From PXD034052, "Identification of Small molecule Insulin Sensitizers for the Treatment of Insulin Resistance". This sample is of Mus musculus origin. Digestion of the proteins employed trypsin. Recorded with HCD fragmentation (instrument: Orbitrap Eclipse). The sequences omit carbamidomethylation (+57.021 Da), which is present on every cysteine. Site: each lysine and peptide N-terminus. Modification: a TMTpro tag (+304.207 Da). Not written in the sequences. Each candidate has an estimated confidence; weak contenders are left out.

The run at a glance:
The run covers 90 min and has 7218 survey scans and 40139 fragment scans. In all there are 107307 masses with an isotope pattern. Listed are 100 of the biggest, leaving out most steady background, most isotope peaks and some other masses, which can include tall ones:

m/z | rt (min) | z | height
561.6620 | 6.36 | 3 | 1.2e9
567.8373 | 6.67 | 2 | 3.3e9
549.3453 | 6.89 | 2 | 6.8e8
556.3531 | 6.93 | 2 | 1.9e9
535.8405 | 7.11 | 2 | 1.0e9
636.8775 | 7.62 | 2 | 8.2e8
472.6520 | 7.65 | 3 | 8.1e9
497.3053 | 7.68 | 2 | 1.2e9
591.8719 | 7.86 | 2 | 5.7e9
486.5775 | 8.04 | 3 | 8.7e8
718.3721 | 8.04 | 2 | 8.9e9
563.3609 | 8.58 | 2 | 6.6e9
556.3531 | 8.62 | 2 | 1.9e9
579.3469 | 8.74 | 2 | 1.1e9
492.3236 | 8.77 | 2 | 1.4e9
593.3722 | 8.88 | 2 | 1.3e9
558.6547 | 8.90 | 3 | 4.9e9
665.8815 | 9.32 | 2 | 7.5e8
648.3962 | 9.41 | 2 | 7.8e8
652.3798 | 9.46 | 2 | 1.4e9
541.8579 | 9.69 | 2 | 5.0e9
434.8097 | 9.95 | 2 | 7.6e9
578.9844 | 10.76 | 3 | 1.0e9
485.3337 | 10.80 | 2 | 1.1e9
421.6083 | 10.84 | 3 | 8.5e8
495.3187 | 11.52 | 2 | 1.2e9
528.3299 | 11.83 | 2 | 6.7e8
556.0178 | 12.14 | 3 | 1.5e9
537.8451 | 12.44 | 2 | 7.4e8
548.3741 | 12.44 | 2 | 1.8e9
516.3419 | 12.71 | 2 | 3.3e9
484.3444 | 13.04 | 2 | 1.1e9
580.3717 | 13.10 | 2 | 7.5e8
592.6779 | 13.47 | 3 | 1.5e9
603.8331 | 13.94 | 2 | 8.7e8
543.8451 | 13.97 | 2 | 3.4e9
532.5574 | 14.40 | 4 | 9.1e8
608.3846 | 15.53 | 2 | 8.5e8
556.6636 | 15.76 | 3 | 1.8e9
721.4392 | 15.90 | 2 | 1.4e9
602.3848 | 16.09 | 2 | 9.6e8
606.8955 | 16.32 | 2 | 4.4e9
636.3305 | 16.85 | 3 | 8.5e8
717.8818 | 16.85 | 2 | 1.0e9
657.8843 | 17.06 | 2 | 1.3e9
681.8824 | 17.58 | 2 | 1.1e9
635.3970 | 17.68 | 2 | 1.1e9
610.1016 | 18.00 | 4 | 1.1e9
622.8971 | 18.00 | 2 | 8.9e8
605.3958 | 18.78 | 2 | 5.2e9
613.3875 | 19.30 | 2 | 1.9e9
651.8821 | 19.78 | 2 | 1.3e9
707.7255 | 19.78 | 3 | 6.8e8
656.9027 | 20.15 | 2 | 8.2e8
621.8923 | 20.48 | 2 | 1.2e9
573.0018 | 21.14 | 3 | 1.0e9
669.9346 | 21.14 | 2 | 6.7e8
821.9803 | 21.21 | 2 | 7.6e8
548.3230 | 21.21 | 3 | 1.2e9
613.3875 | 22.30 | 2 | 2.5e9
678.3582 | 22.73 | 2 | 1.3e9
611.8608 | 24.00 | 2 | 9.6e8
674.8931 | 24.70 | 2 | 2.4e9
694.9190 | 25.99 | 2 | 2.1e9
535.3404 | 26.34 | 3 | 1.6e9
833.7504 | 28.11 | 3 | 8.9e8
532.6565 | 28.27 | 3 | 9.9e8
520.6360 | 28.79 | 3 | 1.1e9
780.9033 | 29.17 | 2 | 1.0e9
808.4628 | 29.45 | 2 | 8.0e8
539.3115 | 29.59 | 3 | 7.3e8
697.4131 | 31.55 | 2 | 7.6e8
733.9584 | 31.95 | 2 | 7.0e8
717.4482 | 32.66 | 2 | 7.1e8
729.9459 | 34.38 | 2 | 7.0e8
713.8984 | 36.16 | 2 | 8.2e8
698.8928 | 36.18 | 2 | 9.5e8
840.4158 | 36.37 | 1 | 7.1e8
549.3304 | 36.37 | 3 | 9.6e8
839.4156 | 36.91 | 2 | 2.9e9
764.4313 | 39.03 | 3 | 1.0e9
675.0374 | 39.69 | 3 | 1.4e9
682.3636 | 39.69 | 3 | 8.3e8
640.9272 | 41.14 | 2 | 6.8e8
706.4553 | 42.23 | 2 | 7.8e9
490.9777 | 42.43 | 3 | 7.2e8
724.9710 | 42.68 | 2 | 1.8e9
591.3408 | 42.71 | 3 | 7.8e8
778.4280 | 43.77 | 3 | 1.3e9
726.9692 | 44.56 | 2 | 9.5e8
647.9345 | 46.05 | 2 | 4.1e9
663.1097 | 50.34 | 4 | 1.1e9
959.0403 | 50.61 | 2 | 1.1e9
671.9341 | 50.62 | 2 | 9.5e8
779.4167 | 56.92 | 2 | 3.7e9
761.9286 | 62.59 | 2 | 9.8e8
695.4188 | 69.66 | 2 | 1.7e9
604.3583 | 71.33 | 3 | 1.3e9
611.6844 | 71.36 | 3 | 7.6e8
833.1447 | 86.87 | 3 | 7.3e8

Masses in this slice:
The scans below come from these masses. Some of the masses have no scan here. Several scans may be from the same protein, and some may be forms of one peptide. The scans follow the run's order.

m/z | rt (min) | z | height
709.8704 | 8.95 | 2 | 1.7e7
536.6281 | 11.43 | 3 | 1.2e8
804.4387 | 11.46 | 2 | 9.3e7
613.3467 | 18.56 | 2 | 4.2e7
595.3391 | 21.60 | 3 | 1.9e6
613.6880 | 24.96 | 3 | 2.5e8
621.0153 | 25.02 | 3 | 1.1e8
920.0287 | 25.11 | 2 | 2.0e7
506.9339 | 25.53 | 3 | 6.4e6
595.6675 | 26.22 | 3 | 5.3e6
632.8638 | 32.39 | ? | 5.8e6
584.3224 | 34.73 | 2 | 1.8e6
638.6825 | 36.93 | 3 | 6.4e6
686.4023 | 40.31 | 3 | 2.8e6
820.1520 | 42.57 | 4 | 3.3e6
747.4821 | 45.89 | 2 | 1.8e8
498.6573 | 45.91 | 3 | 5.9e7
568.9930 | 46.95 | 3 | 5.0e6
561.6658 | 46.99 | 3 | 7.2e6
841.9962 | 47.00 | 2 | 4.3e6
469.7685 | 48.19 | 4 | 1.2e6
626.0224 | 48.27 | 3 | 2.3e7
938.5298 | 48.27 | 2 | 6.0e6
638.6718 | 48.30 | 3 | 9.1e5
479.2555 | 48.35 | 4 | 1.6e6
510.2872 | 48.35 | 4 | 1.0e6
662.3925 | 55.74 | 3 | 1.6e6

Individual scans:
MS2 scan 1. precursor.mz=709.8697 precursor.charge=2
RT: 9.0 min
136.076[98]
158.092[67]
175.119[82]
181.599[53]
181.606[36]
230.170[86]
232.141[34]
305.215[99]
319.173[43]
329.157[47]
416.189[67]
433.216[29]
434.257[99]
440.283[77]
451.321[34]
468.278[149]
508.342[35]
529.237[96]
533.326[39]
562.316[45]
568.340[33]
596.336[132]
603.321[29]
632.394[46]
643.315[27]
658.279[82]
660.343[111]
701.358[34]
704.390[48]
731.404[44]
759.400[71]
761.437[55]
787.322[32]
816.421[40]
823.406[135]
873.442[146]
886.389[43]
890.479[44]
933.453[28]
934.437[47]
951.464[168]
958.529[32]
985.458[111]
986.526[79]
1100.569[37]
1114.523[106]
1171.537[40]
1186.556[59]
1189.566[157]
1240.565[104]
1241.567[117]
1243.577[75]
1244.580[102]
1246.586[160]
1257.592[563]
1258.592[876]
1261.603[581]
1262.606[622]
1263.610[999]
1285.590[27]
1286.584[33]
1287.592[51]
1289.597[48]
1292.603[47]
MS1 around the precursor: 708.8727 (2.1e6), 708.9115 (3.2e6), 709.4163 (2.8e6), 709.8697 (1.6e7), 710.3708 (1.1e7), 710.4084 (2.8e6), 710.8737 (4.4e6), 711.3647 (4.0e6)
Marked peaks:
175.12,y1 +R
232.14,y2 +G
319.17,y3 +S
433.22,y4 +N
603.32,y6 +GL
660.34,y7 +G
823.41,y8 +Y
951.46,y9 +Q
468.28,b1 +Y
596.34,b2 +Q
759.40,b3 +Y
816.42,b4 +G
873.44,b5 +G
986.53,b6 +L
1100.57,b7 +N
158.09,y1-NH3
416.19,y4-NH3
643.32,y7-NH3
933.45,y9-H2O
934.44,y9-NH3
440.28,a1
568.34,a2
731.40,a3
958.53,a6
701.36,precursor-NH3^2+
136.08,Y immonium
305.22,whole tag
Interpretation: YQYGGLNSGR
Match confidence: firm

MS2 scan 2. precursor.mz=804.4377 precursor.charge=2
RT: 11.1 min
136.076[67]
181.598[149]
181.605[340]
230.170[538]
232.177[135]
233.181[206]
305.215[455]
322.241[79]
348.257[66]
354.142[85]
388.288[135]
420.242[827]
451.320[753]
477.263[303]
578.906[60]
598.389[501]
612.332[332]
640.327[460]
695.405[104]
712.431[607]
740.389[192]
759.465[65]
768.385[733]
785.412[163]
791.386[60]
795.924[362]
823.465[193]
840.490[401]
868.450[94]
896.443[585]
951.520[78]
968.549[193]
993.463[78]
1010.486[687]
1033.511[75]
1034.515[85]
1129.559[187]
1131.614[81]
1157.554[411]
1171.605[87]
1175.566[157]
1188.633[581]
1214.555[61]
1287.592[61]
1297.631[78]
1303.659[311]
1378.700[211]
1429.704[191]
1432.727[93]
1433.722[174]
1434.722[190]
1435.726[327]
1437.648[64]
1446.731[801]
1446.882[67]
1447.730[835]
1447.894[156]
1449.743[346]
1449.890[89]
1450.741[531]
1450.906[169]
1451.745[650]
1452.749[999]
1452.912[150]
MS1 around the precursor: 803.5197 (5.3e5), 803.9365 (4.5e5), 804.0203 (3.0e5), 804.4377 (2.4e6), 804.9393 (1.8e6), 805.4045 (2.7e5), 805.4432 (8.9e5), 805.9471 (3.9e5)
Marked peaks:
451.32,y1 +K
598.39,y2 +F
712.43,y3 +N
840.49,y4 +Q
968.55,y5 +Q
1131.61,y6 +Y
1188.63,y7 +G
420.24,b1 +D
477.26,b2 +G
640.33,b3 +Y
768.39,b4 +Q
896.44,b5 +Q
1010.49,b6 +N
1157.55,b7 +F
695.41,y3-NH3
823.47,y4-NH3
951.52,y5-NH3
1171.61,y7-NH3
993.46,b6-NH3
612.33,a3
740.39,a4
868.45,a5
1129.56,a7
795.92,precursor-NH3^2+
136.08,Y immonium
305.22,whole tag
Interpretation: DGYQQNFK
Match confidence: firm

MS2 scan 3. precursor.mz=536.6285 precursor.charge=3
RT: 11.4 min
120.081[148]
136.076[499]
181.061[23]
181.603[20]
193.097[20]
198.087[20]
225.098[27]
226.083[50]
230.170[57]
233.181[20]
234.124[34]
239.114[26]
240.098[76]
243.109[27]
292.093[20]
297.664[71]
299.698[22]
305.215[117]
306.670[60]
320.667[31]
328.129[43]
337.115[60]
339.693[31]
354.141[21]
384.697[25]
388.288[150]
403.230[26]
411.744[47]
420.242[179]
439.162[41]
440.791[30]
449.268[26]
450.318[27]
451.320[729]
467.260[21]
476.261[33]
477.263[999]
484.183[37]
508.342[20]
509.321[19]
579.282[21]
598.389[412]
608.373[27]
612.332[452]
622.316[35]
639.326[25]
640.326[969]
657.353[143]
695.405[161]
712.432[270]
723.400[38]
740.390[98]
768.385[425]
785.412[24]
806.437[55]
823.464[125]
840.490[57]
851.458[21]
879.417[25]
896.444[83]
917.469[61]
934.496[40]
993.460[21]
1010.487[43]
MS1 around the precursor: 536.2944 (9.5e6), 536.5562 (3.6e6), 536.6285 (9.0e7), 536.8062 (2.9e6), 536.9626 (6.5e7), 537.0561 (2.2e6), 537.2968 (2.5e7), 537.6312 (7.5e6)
Same neutral mass as scan 2, at another charge and at about the same time. Shared peaks include that scan's b3, b4, b5, b6, y1, y2, y3 and y4.
Marked peaks:
451.32,y1 +K
598.39,y2 +F
299.70,y2^2+
712.43,y3 +N
840.49,y4 +Q
420.24,b1 +D
477.26,b2 +G
640.33,b3 +Y
768.39,b4 +Q
896.44,b5 +Q
1010.49,b6 +N
695.41,y3-NH3
823.46,y4-NH3
476.26,y5-NH3^2+
622.32,b3-H2O
879.42,b5-NH3
993.46,b6-NH3
449.27,a2
612.33,a3
740.39,a4
243.11,int. QN
120.08,F immonium
136.08,Y immonium
305.22,whole tag
Interpretation: DGYQQNFK
Match confidence: firm

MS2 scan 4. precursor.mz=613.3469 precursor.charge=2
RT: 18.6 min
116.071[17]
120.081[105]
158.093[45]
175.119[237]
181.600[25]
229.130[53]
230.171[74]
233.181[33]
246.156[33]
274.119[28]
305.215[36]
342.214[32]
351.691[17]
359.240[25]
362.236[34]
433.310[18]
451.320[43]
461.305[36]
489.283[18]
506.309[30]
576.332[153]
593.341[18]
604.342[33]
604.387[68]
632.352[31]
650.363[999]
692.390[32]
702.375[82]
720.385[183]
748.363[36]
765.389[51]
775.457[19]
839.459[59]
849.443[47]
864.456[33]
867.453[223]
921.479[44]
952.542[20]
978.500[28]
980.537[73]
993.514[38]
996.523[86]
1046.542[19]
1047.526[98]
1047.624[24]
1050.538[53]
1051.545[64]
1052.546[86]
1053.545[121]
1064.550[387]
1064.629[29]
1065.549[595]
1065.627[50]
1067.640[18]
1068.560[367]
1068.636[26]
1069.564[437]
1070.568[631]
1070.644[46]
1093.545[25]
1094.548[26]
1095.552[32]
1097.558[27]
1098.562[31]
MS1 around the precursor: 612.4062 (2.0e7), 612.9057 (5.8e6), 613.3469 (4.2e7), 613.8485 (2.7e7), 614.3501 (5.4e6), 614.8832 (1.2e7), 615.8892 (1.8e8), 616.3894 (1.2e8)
Marked peaks:
175.12,y1 +R
246.16,y2 +A
359.24,y3 +L
506.31,y4 +F
593.34,y5 +S
650.36,y6 +G
765.39,y7 +D
864.46,y8 +V
362.24,b1 +G
461.31,b2 +V
576.33,b3 +D
720.39,b5 +GS
867.45,b6 +F
980.54,b7 +L
158.09,y1-NH3
229.13,y2-NH3
342.21,y3-NH3
489.28,y4-NH3
632.35,y6-H2O
748.36,y7-NH3
702.38,b5-H2O
849.44,b6-H2O
433.31,a2
692.39,a5
839.46,a6
952.54,a7
604.34,precursor-H2O^2+
120.08,F immonium
305.22,whole tag
Interpretation: GVDGSFLAR
Match confidence: firm

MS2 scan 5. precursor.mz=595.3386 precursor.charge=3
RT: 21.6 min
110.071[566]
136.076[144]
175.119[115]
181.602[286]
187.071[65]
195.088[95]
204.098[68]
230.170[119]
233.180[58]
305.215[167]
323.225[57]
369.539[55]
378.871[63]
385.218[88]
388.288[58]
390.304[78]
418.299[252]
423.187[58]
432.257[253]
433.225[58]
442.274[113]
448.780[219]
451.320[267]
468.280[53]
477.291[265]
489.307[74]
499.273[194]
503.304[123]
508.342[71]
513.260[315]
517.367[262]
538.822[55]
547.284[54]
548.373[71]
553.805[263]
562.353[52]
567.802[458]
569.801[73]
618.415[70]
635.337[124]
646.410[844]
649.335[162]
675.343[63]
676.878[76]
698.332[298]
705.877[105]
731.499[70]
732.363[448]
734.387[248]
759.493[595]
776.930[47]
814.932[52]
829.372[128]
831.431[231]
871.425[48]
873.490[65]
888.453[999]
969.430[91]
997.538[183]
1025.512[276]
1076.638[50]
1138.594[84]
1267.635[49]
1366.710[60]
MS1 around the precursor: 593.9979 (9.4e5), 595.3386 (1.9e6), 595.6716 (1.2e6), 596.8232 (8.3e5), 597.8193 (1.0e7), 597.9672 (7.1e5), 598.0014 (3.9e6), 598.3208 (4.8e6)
Marked peaks:
175.12,y1 +R
432.26,y4 +VAS
547.28,y5 +D
675.34,y6 +Q
732.36,y7 +G
831.43,y8 +V
888.45,y9 +G
1025.51,y10 +H
513.26,y10^2+
1138.59,y11 +I
569.80,y11^2+
1267.64,y12 +E
1366.71,y13 +V
418.30,b1 +I
517.37,b2 +V
646.41,b3 +E
759.49,b4 +I
448.78,b5^2+ +H
477.29,b6^2+ +G
676.88,b10^2+
871.43,y9-NH3
390.30,a1
618.42,a3
731.50,a4
195.09,int. HG
110.07,H immonium
305.22,whole tag
Interpretation: IVEIHGVGQDVASR
Match confidence: firm

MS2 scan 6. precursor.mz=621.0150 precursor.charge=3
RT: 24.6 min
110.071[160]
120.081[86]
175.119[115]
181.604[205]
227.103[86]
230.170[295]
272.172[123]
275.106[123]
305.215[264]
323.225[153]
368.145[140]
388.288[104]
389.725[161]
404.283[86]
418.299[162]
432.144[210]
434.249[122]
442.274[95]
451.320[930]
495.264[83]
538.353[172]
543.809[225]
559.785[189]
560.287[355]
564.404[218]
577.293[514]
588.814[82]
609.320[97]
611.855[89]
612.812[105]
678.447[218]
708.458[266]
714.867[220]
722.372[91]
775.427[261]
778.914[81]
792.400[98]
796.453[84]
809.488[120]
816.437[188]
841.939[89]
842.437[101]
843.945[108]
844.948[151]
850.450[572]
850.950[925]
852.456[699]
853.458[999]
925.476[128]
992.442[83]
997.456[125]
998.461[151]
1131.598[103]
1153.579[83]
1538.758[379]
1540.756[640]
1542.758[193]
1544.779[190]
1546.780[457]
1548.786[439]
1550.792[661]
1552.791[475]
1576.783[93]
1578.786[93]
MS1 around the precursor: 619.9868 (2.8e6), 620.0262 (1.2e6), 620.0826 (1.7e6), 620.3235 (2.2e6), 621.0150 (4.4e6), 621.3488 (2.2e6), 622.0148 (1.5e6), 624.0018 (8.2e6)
Marked peaks: -
Interpretation: no peptide assigned

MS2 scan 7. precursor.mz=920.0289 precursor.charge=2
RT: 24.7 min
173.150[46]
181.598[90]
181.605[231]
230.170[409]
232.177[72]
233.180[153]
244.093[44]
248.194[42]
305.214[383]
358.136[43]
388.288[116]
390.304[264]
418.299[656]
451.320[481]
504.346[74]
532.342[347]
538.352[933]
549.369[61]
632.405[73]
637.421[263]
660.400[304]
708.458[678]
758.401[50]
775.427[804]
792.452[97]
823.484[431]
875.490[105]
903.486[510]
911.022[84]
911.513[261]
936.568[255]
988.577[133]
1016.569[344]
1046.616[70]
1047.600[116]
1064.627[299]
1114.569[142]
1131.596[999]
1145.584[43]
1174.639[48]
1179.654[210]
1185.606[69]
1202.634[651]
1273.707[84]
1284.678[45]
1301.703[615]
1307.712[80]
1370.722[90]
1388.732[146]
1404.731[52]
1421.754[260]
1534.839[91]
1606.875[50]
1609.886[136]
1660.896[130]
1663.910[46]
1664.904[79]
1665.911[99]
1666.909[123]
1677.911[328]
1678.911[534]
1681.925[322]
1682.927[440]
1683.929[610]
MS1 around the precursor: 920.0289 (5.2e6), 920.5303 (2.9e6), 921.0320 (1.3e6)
Marked peaks:
451.32,y1 +K
538.35,y2 +S
637.42,y3 +V
708.46,y4 +A
823.48,y5 +D
936.57,y6 +L
1064.63,y7 +Q
1179.65,y8 +D
1307.71,y9 +Q
1421.75,y10 +N
418.30,b1 +L
532.34,b2 +N
660.40,b3 +Q
775.43,b4 +D
903.49,b5 +Q
1016.57,b6 +L
1131.60,b7 +D
1202.63,b8 +A
1301.70,b9 +V
1388.73,b10 +S
1046.62,y7-H2O
1047.60,y7-NH3
1404.73,y10-NH3
758.40,b4-NH3
1114.57,b7-NH3
1185.61,b8-NH3
1284.68,b9-NH3
1370.72,b10-H2O
390.30,a1
504.35,a2
632.41,a3
875.49,a5
988.58,a6
1174.64,a8
1273.71,a9
911.02,precursor-H2O^2+
911.51,precursor-NH3^2+
244.09,int. QD
358.14,int. NQD
305.21,whole tag
Interpretation: LNQDQLDAVSK
Match confidence: firm

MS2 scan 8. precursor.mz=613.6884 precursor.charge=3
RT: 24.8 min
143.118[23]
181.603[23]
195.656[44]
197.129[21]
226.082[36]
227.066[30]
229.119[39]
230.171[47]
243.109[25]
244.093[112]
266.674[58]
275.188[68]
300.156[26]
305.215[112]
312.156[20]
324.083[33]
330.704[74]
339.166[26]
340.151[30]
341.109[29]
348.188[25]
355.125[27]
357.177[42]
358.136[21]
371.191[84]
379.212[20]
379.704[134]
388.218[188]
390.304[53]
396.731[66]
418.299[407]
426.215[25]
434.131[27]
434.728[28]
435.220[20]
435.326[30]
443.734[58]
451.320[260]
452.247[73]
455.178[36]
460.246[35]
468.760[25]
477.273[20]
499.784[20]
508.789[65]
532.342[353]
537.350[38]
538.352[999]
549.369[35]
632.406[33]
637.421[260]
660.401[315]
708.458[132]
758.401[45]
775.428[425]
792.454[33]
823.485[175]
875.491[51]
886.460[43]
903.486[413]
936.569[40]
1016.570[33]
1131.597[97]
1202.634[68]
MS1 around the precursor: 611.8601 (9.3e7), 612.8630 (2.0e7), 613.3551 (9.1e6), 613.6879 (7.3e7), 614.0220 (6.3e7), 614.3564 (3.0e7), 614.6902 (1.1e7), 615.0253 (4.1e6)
The same neutral mass as scan 7, in a different charge state and at about the same time. The peaks in common include scan 7's b7, b8, y1, y2, y3, y4, y5 and y6.
Marked peaks:
451.32,y1 +K
538.35,y2 +S
637.42,y3 +V
708.46,y4 +A
823.49,y5 +D
936.57,y6 +L
418.30,b1 +L
532.34,b2 +N
660.40,b3 +Q
775.43,b4 +D
903.49,b5 +Q
1016.57,b6 +L
1131.60,b7 +D
1202.63,b8 +A
758.40,b4-NH3
886.46,b5-NH3
390.30,a1
632.41,a3
875.49,a5
229.12,int. LD
243.11,int. NQ
244.09,int. QD
300.16,int. LDA
357.18,int. DQL
358.14,int. NQD
305.22,whole tag
Interpretation: LNQDQLDAVSK
Match confidence: firm

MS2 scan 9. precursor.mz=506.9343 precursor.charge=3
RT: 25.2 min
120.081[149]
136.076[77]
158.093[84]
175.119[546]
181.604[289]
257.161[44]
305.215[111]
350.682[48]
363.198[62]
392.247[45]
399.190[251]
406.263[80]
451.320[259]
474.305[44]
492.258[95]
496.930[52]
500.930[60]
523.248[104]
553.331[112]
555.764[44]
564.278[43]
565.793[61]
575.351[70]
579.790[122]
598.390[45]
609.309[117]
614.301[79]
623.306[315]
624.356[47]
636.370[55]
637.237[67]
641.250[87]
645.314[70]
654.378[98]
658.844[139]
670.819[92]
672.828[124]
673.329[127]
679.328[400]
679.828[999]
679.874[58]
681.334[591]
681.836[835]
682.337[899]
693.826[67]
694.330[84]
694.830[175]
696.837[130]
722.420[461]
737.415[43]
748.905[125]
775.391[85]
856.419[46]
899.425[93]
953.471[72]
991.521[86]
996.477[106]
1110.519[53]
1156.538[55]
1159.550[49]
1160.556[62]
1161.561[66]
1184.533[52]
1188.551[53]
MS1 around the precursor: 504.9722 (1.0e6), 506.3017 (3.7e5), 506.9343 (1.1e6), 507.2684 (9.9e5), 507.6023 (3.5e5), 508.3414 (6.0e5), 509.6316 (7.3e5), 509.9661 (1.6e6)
Marked peaks: -
Interpretation: none found

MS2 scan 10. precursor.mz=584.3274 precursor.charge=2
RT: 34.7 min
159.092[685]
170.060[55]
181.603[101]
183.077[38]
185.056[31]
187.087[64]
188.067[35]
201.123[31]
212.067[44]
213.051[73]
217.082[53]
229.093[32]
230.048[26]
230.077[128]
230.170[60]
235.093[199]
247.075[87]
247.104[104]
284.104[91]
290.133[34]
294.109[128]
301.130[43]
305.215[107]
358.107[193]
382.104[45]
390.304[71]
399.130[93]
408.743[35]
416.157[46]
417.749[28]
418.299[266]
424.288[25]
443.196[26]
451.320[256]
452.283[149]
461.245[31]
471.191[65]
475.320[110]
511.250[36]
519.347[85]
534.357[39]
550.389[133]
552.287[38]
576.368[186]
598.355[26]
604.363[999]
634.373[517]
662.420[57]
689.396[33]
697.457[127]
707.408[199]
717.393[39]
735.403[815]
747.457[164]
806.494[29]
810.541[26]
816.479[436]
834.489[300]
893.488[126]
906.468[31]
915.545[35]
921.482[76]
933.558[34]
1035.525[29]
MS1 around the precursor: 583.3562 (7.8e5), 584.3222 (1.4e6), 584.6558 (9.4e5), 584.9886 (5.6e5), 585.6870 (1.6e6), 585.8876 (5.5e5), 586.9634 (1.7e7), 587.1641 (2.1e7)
Marked peaks:
235.09,y2 +TD
418.30,b1 +L
519.35,b2 +T
634.37,b3 +D
747.46,b4 +I
834.49,b5 +S
933.56,b6 +V
217.08,y2-H2O
816.48,b5-H2O
915.55,b6-H2O
390.30,a1
806.49,a5
305.22,whole tag
Interpretation: LTDISVTD
Match confidence: firm

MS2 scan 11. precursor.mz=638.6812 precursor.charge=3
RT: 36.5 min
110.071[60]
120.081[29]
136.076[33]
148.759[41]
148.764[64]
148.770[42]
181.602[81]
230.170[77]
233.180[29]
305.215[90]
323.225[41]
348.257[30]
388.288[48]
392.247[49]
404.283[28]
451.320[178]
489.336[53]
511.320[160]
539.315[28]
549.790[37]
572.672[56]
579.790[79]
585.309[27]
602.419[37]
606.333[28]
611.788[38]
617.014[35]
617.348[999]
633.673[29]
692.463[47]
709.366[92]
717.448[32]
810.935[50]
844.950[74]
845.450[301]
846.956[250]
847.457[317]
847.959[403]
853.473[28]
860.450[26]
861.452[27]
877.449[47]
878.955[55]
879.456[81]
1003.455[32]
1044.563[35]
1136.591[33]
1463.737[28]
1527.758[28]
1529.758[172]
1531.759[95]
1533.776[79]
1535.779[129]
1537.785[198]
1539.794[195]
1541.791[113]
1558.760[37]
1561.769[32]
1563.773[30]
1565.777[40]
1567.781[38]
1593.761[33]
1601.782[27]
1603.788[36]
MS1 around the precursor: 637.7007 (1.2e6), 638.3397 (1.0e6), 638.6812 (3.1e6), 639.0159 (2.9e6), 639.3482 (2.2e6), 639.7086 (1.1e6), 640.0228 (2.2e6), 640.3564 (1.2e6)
Marked peaks:
451.32,y1 +K
692.46,y3 +IQ
1044.56,y6 +SQD(+21.98)
392.25,b1 +S
539.32,b2 +F
606.33,y8-NH3^2+
511.32,a2
617.35,precursor-CH4SO^3+
120.08,F immonium
305.22,whole tag
Interpretation: SFM(+15.99)ALSQDIQK + a sodium ion in place of a proton (+21.982 Da) (site open)
Match confidence: tentative

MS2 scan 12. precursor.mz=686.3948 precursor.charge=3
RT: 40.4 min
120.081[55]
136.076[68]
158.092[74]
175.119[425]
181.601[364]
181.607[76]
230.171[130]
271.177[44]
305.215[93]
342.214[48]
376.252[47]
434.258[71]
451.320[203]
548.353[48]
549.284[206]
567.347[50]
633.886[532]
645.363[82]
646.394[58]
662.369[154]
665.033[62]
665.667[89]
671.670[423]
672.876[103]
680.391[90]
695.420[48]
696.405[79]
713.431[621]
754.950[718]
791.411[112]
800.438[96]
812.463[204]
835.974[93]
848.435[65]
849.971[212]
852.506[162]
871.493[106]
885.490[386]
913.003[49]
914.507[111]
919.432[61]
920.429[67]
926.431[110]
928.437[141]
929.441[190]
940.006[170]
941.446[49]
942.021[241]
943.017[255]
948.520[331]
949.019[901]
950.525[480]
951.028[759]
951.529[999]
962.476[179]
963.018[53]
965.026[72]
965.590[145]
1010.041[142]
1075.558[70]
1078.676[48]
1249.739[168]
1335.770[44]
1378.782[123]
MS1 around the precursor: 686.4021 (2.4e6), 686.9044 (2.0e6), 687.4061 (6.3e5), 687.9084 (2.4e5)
Marked peaks:
175.12,y1 +R
713.43,y7
548.35,y10^2+ +LLR
633.89,y12^2+ +GN
754.95,y14^2+ +IE
812.46,y15^2+ +D
434.26,b1 +E
549.28,b2 +D
662.37,b3 +I
791.41,b4 +E
848.44,b5 +G
962.48,b6 +N
1075.56,b7 +L
672.88,b9^2+ +LR
800.44,b12^2+ +PTG
849.97,b13^2+ +V
885.49,b14^2+ +A
158.09,y1-NH3
271.18,y2-NH3
342.21,y3-NH3
695.42,y7-H2O
696.41,y7-NH3
852.51,y8-NH3
965.59,y9-NH3
1078.68,y10-NH3
1249.74,y12-NH3
1378.78,y13-NH3
680.39,precursor-H2O^3+
305.22,whole tag
Interpretation: EDIEGNLLRPTGVALR
Match confidence: firm

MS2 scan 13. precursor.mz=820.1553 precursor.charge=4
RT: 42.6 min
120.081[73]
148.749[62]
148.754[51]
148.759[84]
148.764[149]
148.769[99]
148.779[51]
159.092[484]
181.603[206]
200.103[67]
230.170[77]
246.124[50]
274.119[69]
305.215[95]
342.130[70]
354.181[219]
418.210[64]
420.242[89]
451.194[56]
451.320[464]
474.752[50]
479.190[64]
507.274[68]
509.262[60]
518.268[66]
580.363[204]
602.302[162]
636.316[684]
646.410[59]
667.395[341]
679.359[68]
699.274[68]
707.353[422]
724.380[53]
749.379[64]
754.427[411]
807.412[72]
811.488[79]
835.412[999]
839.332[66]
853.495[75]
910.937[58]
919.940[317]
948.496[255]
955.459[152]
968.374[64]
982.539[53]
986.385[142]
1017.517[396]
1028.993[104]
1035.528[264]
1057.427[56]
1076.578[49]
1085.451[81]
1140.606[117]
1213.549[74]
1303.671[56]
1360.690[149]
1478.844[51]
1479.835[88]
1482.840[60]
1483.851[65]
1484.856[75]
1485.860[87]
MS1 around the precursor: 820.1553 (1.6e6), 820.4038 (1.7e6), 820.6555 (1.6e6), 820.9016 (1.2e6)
Marked peaks:
451.32,y1 +K
580.36,y2 +E
667.40,y3 +S
754.43,y4 +S
853.50,y5 +V
982.54,y6 +E
1140.61,y8 +GT
1303.67,y9 +Y
1360.69,y10 +G
749.38,y11^2+ +H
919.94,y14^2+ +PED
955.46,y15^2+ +A
1028.99,y16^2+ +F
420.24,b1 +D
507.27,b2 +S
636.32,b3 +E
707.35,b4 +A
835.41,b5 +Q
948.50,b6 +I
1035.53,b7 +S
910.94,y14-H2O^2+
1017.52,b7-H2O
679.36,a4
807.41,a5
200.10,int. AQ
246.12,int. SW-CO
274.12,int. SW
342.13,int. PED
479.19,int. PEDH
699.27,int. PEDHGY
120.08,F immonium
159.09,W immonium
305.22,whole tag
Interpretation: DSEAQISWFAPEDHGYGTEVSSEK
Match confidence: firm

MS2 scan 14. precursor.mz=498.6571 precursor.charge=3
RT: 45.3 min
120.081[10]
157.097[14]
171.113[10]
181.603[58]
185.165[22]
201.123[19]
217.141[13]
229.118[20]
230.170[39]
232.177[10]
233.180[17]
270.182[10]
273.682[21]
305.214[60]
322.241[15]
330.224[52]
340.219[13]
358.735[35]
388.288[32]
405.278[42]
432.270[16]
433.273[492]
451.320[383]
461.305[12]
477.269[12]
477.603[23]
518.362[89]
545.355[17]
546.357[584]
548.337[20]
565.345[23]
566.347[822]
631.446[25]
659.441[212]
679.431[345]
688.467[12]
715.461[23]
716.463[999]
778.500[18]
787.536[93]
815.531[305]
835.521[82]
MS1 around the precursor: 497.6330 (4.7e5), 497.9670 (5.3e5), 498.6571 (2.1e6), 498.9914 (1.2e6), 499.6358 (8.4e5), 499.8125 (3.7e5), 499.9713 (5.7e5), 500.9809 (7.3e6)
Marked peaks:
451.32,y1 +K
566.35,y2 +D
679.43,y3 +I
340.22,y3^2+
778.50,y4 +V
835.52,y5 +G
433.27,b1 +Q
546.36,b2 +I
659.44,b3 +L
716.46,b4 +G
815.53,b5 +V
548.34,y2-H2O
405.28,a1
518.36,a2
631.45,a3
688.47,a4
787.54,a5
157.10,int. GV
171.11,int. LG
201.12,int. ID-CO
229.12,int. ID
270.18,int. LGV
305.21,whole tag
Interpretation: QILGVIDK
Match confidence: firm

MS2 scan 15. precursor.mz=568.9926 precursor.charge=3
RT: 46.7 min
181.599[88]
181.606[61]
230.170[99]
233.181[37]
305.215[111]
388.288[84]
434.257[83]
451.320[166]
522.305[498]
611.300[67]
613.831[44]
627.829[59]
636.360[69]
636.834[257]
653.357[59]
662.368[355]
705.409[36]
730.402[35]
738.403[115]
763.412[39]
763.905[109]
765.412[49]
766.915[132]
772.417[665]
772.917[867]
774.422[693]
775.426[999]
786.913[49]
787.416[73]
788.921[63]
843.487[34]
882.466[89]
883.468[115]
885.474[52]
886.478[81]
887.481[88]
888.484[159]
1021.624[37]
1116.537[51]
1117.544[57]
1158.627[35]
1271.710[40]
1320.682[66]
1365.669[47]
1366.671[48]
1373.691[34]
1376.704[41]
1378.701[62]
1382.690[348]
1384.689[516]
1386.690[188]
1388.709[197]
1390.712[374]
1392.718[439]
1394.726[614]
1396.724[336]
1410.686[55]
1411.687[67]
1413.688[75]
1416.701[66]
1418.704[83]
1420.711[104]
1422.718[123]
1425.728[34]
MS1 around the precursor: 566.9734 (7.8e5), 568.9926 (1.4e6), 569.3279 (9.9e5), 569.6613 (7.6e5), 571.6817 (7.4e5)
Marked peaks: -
Interpretation: unknown

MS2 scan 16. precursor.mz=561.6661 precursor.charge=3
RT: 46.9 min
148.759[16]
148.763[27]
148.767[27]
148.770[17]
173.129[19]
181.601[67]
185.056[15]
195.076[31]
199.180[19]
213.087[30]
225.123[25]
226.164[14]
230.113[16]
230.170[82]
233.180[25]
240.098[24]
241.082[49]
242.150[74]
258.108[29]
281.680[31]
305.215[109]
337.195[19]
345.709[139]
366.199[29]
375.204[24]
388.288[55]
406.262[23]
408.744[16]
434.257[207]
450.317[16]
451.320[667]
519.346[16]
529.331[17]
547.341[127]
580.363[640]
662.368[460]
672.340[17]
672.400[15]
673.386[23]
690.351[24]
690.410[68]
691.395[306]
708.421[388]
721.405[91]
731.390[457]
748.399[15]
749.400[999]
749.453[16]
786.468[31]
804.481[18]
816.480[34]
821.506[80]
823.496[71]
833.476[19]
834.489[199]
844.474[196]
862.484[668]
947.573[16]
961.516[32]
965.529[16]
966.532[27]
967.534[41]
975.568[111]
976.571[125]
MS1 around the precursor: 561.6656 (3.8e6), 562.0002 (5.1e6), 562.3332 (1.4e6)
Marked peaks:
451.32,y1 +K
226.16,y1^2+
580.36,y2 +E
708.42,y3 +Q
821.51,y4 +L
434.26,b1 +E
547.34,b2 +L
662.37,b3 +D
749.40,b4 +S
862.48,b5 +L
975.57,b6 +L
281.68,y2-H2O^2+
690.41,y3-H2O
691.40,y3-NH3
345.71,y3-H2O^2+
804.48,y4-NH3
529.33,b2-H2O
731.39,b4-H2O
844.47,b5-H2O
406.26,a1
519.35,a2
721.41,a4
834.49,a5
947.57,a6
230.11,int. QE-CO
240.10,int. QE-H2O
242.15,int. LQ
258.11,int. QE
305.22,whole tag
976.57,b6 iso1
Interpretation: ELDSLLQEK
Match confidence: firm

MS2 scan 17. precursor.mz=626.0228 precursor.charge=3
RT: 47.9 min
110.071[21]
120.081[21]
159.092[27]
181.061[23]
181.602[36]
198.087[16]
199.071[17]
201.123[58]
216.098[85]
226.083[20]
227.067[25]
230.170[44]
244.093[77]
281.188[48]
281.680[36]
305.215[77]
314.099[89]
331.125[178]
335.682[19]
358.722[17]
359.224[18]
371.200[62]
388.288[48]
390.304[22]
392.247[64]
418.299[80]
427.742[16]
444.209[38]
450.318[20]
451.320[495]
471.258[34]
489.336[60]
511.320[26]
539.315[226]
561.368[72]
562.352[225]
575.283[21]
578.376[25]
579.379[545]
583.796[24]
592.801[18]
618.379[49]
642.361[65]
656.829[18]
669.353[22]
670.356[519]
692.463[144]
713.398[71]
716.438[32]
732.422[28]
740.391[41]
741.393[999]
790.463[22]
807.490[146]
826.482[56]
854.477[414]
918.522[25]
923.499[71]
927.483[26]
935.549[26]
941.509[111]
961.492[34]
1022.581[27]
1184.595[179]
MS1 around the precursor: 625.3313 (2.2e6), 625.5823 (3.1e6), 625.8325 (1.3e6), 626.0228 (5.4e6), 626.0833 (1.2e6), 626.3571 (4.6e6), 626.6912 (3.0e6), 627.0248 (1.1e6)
Marked peaks:
451.32,y1 +K
579.38,y2 +Q
692.46,y3 +I
807.49,y4 +D
935.55,y5 +Q
1022.58,y6 +S
392.25,b1 +S
539.32,b2 +F
670.36,b3 +M
741.39,b4 +A
854.48,b5 +L
941.51,b6 +S
1184.60,b8 +QD
561.37,y2-H2O
562.35,y2-NH3
281.68,y2-NH3^2+
790.46,y4-NH3
918.52,y5-NH3
923.50,b6-H2O
511.32,a2
642.36,a3
713.40,a4
826.48,a5
198.09,int. SQ-H2O
201.12,int. LS
216.10,int. SQ
244.09,int. QD
331.13,int. SQD
444.21,int. LSQD
120.08,F immonium
305.22,whole tag
Interpretation: SFMALSQDIQK
Match confidence: firm

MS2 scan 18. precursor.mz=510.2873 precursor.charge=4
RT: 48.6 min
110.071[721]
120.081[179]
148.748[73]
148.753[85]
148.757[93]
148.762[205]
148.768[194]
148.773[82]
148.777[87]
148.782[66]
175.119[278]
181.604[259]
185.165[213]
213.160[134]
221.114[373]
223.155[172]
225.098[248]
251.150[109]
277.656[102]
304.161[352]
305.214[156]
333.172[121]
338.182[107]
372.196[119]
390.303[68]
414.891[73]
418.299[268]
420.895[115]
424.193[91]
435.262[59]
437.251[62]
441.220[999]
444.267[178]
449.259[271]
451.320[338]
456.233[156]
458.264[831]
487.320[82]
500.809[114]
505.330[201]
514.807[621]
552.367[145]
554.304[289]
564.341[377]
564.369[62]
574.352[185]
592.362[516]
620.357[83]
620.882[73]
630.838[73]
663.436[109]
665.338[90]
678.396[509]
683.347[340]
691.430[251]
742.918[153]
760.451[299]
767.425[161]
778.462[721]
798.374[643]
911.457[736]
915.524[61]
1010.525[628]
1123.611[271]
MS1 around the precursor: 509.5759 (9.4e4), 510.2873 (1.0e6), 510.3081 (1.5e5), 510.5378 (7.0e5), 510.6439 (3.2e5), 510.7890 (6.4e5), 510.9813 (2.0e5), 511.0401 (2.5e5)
Marked peaks:
175.12,y1 +R
304.16,y2 +E
441.22,y3 +H
221.11,y3^2+
554.30,y4 +I
277.66,y4^2+
683.35,y5 +E
798.37,y6 +D
911.46,y7 +L
456.23,y7^2+
1010.53,y8 +V
1123.61,y9 +I
630.84,y10^2+ +H
420.90,y10^3+
418.30,b1 +L
505.33,b2 +S
592.36,b3 +S
691.43,b4 +V
778.46,b5 +S
915.52,b6 +H
458.26,b6^2+
514.81,b7^2+ +I
564.34,b8^2+ +V
620.88,b9^2+ +L
678.40,b10^2+ +D
742.92,b11^2+ +E
424.19,y3-NH3
665.34,y5-H2O
333.17,y5-H2O^2+
487.32,b2-H2O
574.35,b3-H2O
760.45,b5-H2O
449.26,b6-H2O^2+
390.30,a1
564.37,a3
663.44,a4
185.17,int. IV-CO
213.16,int. IV
223.16,int. HI-CO
225.10,int. SH
251.15,int. HI
338.18,int. SHI
437.25,int. VSHI
110.07,H immonium
305.21,whole tag
Interpretation: LSSVSHIVLDEIHER
Match confidence: firm

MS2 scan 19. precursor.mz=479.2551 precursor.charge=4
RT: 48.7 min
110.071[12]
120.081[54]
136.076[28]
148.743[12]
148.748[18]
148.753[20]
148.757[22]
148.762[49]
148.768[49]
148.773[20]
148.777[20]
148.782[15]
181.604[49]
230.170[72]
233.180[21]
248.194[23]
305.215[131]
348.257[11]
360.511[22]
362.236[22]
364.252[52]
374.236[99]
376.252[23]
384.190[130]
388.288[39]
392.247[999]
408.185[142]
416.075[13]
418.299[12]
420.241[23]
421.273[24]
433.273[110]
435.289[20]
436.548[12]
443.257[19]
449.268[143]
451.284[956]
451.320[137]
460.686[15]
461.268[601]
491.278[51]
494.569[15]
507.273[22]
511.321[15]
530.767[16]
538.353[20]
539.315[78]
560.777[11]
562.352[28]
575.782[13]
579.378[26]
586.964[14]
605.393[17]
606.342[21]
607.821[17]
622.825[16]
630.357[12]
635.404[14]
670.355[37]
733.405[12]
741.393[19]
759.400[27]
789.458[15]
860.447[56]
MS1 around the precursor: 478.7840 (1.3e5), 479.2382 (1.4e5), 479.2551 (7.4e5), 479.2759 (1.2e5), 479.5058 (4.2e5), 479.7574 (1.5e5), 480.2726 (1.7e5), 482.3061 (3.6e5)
Compared with scan 17, the neutral mass is about 37.94 Da heavier. Shared peaks include scan 17's b1, b2, b3, b4, y1 and y2.
Marked peaks:
451.32,y1 +K
579.38,y2 +Q
530.77,y6^2+
622.83,y8^2+ +AL
392.25,b1 +S
539.32,b2 +F
670.36,b3 +M
741.39,b4 +A
562.35,y2-NH3
364.25,a1
511.32,a2
120.08,F immonium
305.22,whole tag
Interpretation: SFMALSQDIQK and a calcium ion in place of two protons (+37.947 Da), position not fixed by the fragments
Match confidence: good

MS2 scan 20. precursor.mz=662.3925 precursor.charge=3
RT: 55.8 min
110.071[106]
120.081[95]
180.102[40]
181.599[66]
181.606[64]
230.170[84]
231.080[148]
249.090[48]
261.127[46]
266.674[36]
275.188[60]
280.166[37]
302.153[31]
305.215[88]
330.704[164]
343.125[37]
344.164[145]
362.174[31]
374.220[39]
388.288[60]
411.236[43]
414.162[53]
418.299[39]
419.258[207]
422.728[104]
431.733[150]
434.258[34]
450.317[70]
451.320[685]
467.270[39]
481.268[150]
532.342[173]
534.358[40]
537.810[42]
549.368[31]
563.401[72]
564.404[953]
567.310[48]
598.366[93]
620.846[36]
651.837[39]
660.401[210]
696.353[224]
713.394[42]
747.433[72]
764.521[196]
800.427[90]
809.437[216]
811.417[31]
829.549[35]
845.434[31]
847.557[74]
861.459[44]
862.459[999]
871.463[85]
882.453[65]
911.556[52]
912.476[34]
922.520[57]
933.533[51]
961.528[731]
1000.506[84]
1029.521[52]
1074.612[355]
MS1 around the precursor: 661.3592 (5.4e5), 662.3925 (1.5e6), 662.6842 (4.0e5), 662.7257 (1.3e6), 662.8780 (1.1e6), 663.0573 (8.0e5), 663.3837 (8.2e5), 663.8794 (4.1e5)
Marked peaks:
451.32,y1 +K
564.40,y2 +I
764.52,y4 +TV
911.56,y5 +M(+15.99)
419.26,b1 +N
532.34,b2 +L
660.40,b3 +Q
747.43,b4 +S
862.46,b5 +D
961.53,b6 +V
1074.61,b7 +L
847.56,y5-CH4SO
845.43,b5-NH3
933.53,a6
231.08,int. M(+15.99)T-H2O
249.09,int. M(+15.99)T
261.13,int. LM(+15.99)
344.16,int. LM(+15.99)T-H2O
362.17,int. LM(+15.99)T
305.22,whole tag
Interpretation: NLQSDVLM(+15.99)TVIK
Match confidence: firm

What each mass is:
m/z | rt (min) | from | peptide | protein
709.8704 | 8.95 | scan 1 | YQYGGLNSGR | Ppp1cb
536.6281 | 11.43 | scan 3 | DGYQQNFK | Caprin1
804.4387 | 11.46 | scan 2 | DGYQQNFK | Caprin1
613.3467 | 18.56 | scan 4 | GVDGSFLAR | Ptpn11
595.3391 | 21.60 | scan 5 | IVEIHGVGQDVASR | Plcd1
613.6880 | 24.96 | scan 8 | LNQDQLDAVSK | Caprin1
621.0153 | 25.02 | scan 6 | unknown | -
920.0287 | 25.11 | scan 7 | LNQDQLDAVSK | Caprin1
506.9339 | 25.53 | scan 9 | unknown | -
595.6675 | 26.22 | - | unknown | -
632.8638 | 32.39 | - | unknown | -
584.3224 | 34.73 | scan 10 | LTDISVTD | Lsm2
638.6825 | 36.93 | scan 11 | SFM(+15.99)ALSQDIQK and a sodium ion in place of a proton (+21.982 Da), position not fixed by the fragments (only a guess) | Caprin1, if the peptide is right
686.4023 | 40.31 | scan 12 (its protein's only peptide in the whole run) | EDIEGNLLRPTGVALR | Dysf (rests on one peptide)
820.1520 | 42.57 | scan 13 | DSEAQISWFAPEDHGYGTEVSSEK | Dhx36
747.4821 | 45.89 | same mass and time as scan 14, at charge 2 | QILGVIDK | Caprin1
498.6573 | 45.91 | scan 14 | QILGVIDK | Caprin1
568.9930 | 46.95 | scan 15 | unknown | -
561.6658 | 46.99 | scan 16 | ELDSLLQEK | Dhx36
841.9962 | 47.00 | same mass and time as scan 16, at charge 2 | ELDSLLQEK | Dhx36
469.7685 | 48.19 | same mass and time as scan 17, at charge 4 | SFMALSQDIQK | Caprin1
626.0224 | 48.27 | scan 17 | SFMALSQDIQK | Caprin1
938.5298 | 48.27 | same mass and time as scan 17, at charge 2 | SFMALSQDIQK | Caprin1
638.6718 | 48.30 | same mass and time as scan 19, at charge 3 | SFMALSQDIQK and a calcium ion in place of two protons (+37.947 Da), position not fixed by the fragments | Caprin1
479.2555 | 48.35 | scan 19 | SFMALSQDIQK + a calcium ion in place of two protons (+37.947 Da) (site open) | Caprin1
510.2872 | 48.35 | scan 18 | LSSVSHIVLDEIHER | Dhx36
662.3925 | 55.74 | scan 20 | NLQSDVLM(+15.99)TVIK | Dhx36

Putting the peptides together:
- Scans 2, 3, 7, 8, 14, 17 and 19: 4 peptides of Caprin-1 (Caprin1, Q60865). These scans cover residues 54-61, 86-96, 113-123 and 666-673 of its 707 residues. Scan 11 may belong here too.
- Scans 13, 16, 18 and 20: 4 peptides of ATP-dependent DNA/RNA helicase DHX36 (Dhx36, Q8VHK9). These scans cover residues 102-125, 318-344 and 945-953 of its 1001 residues.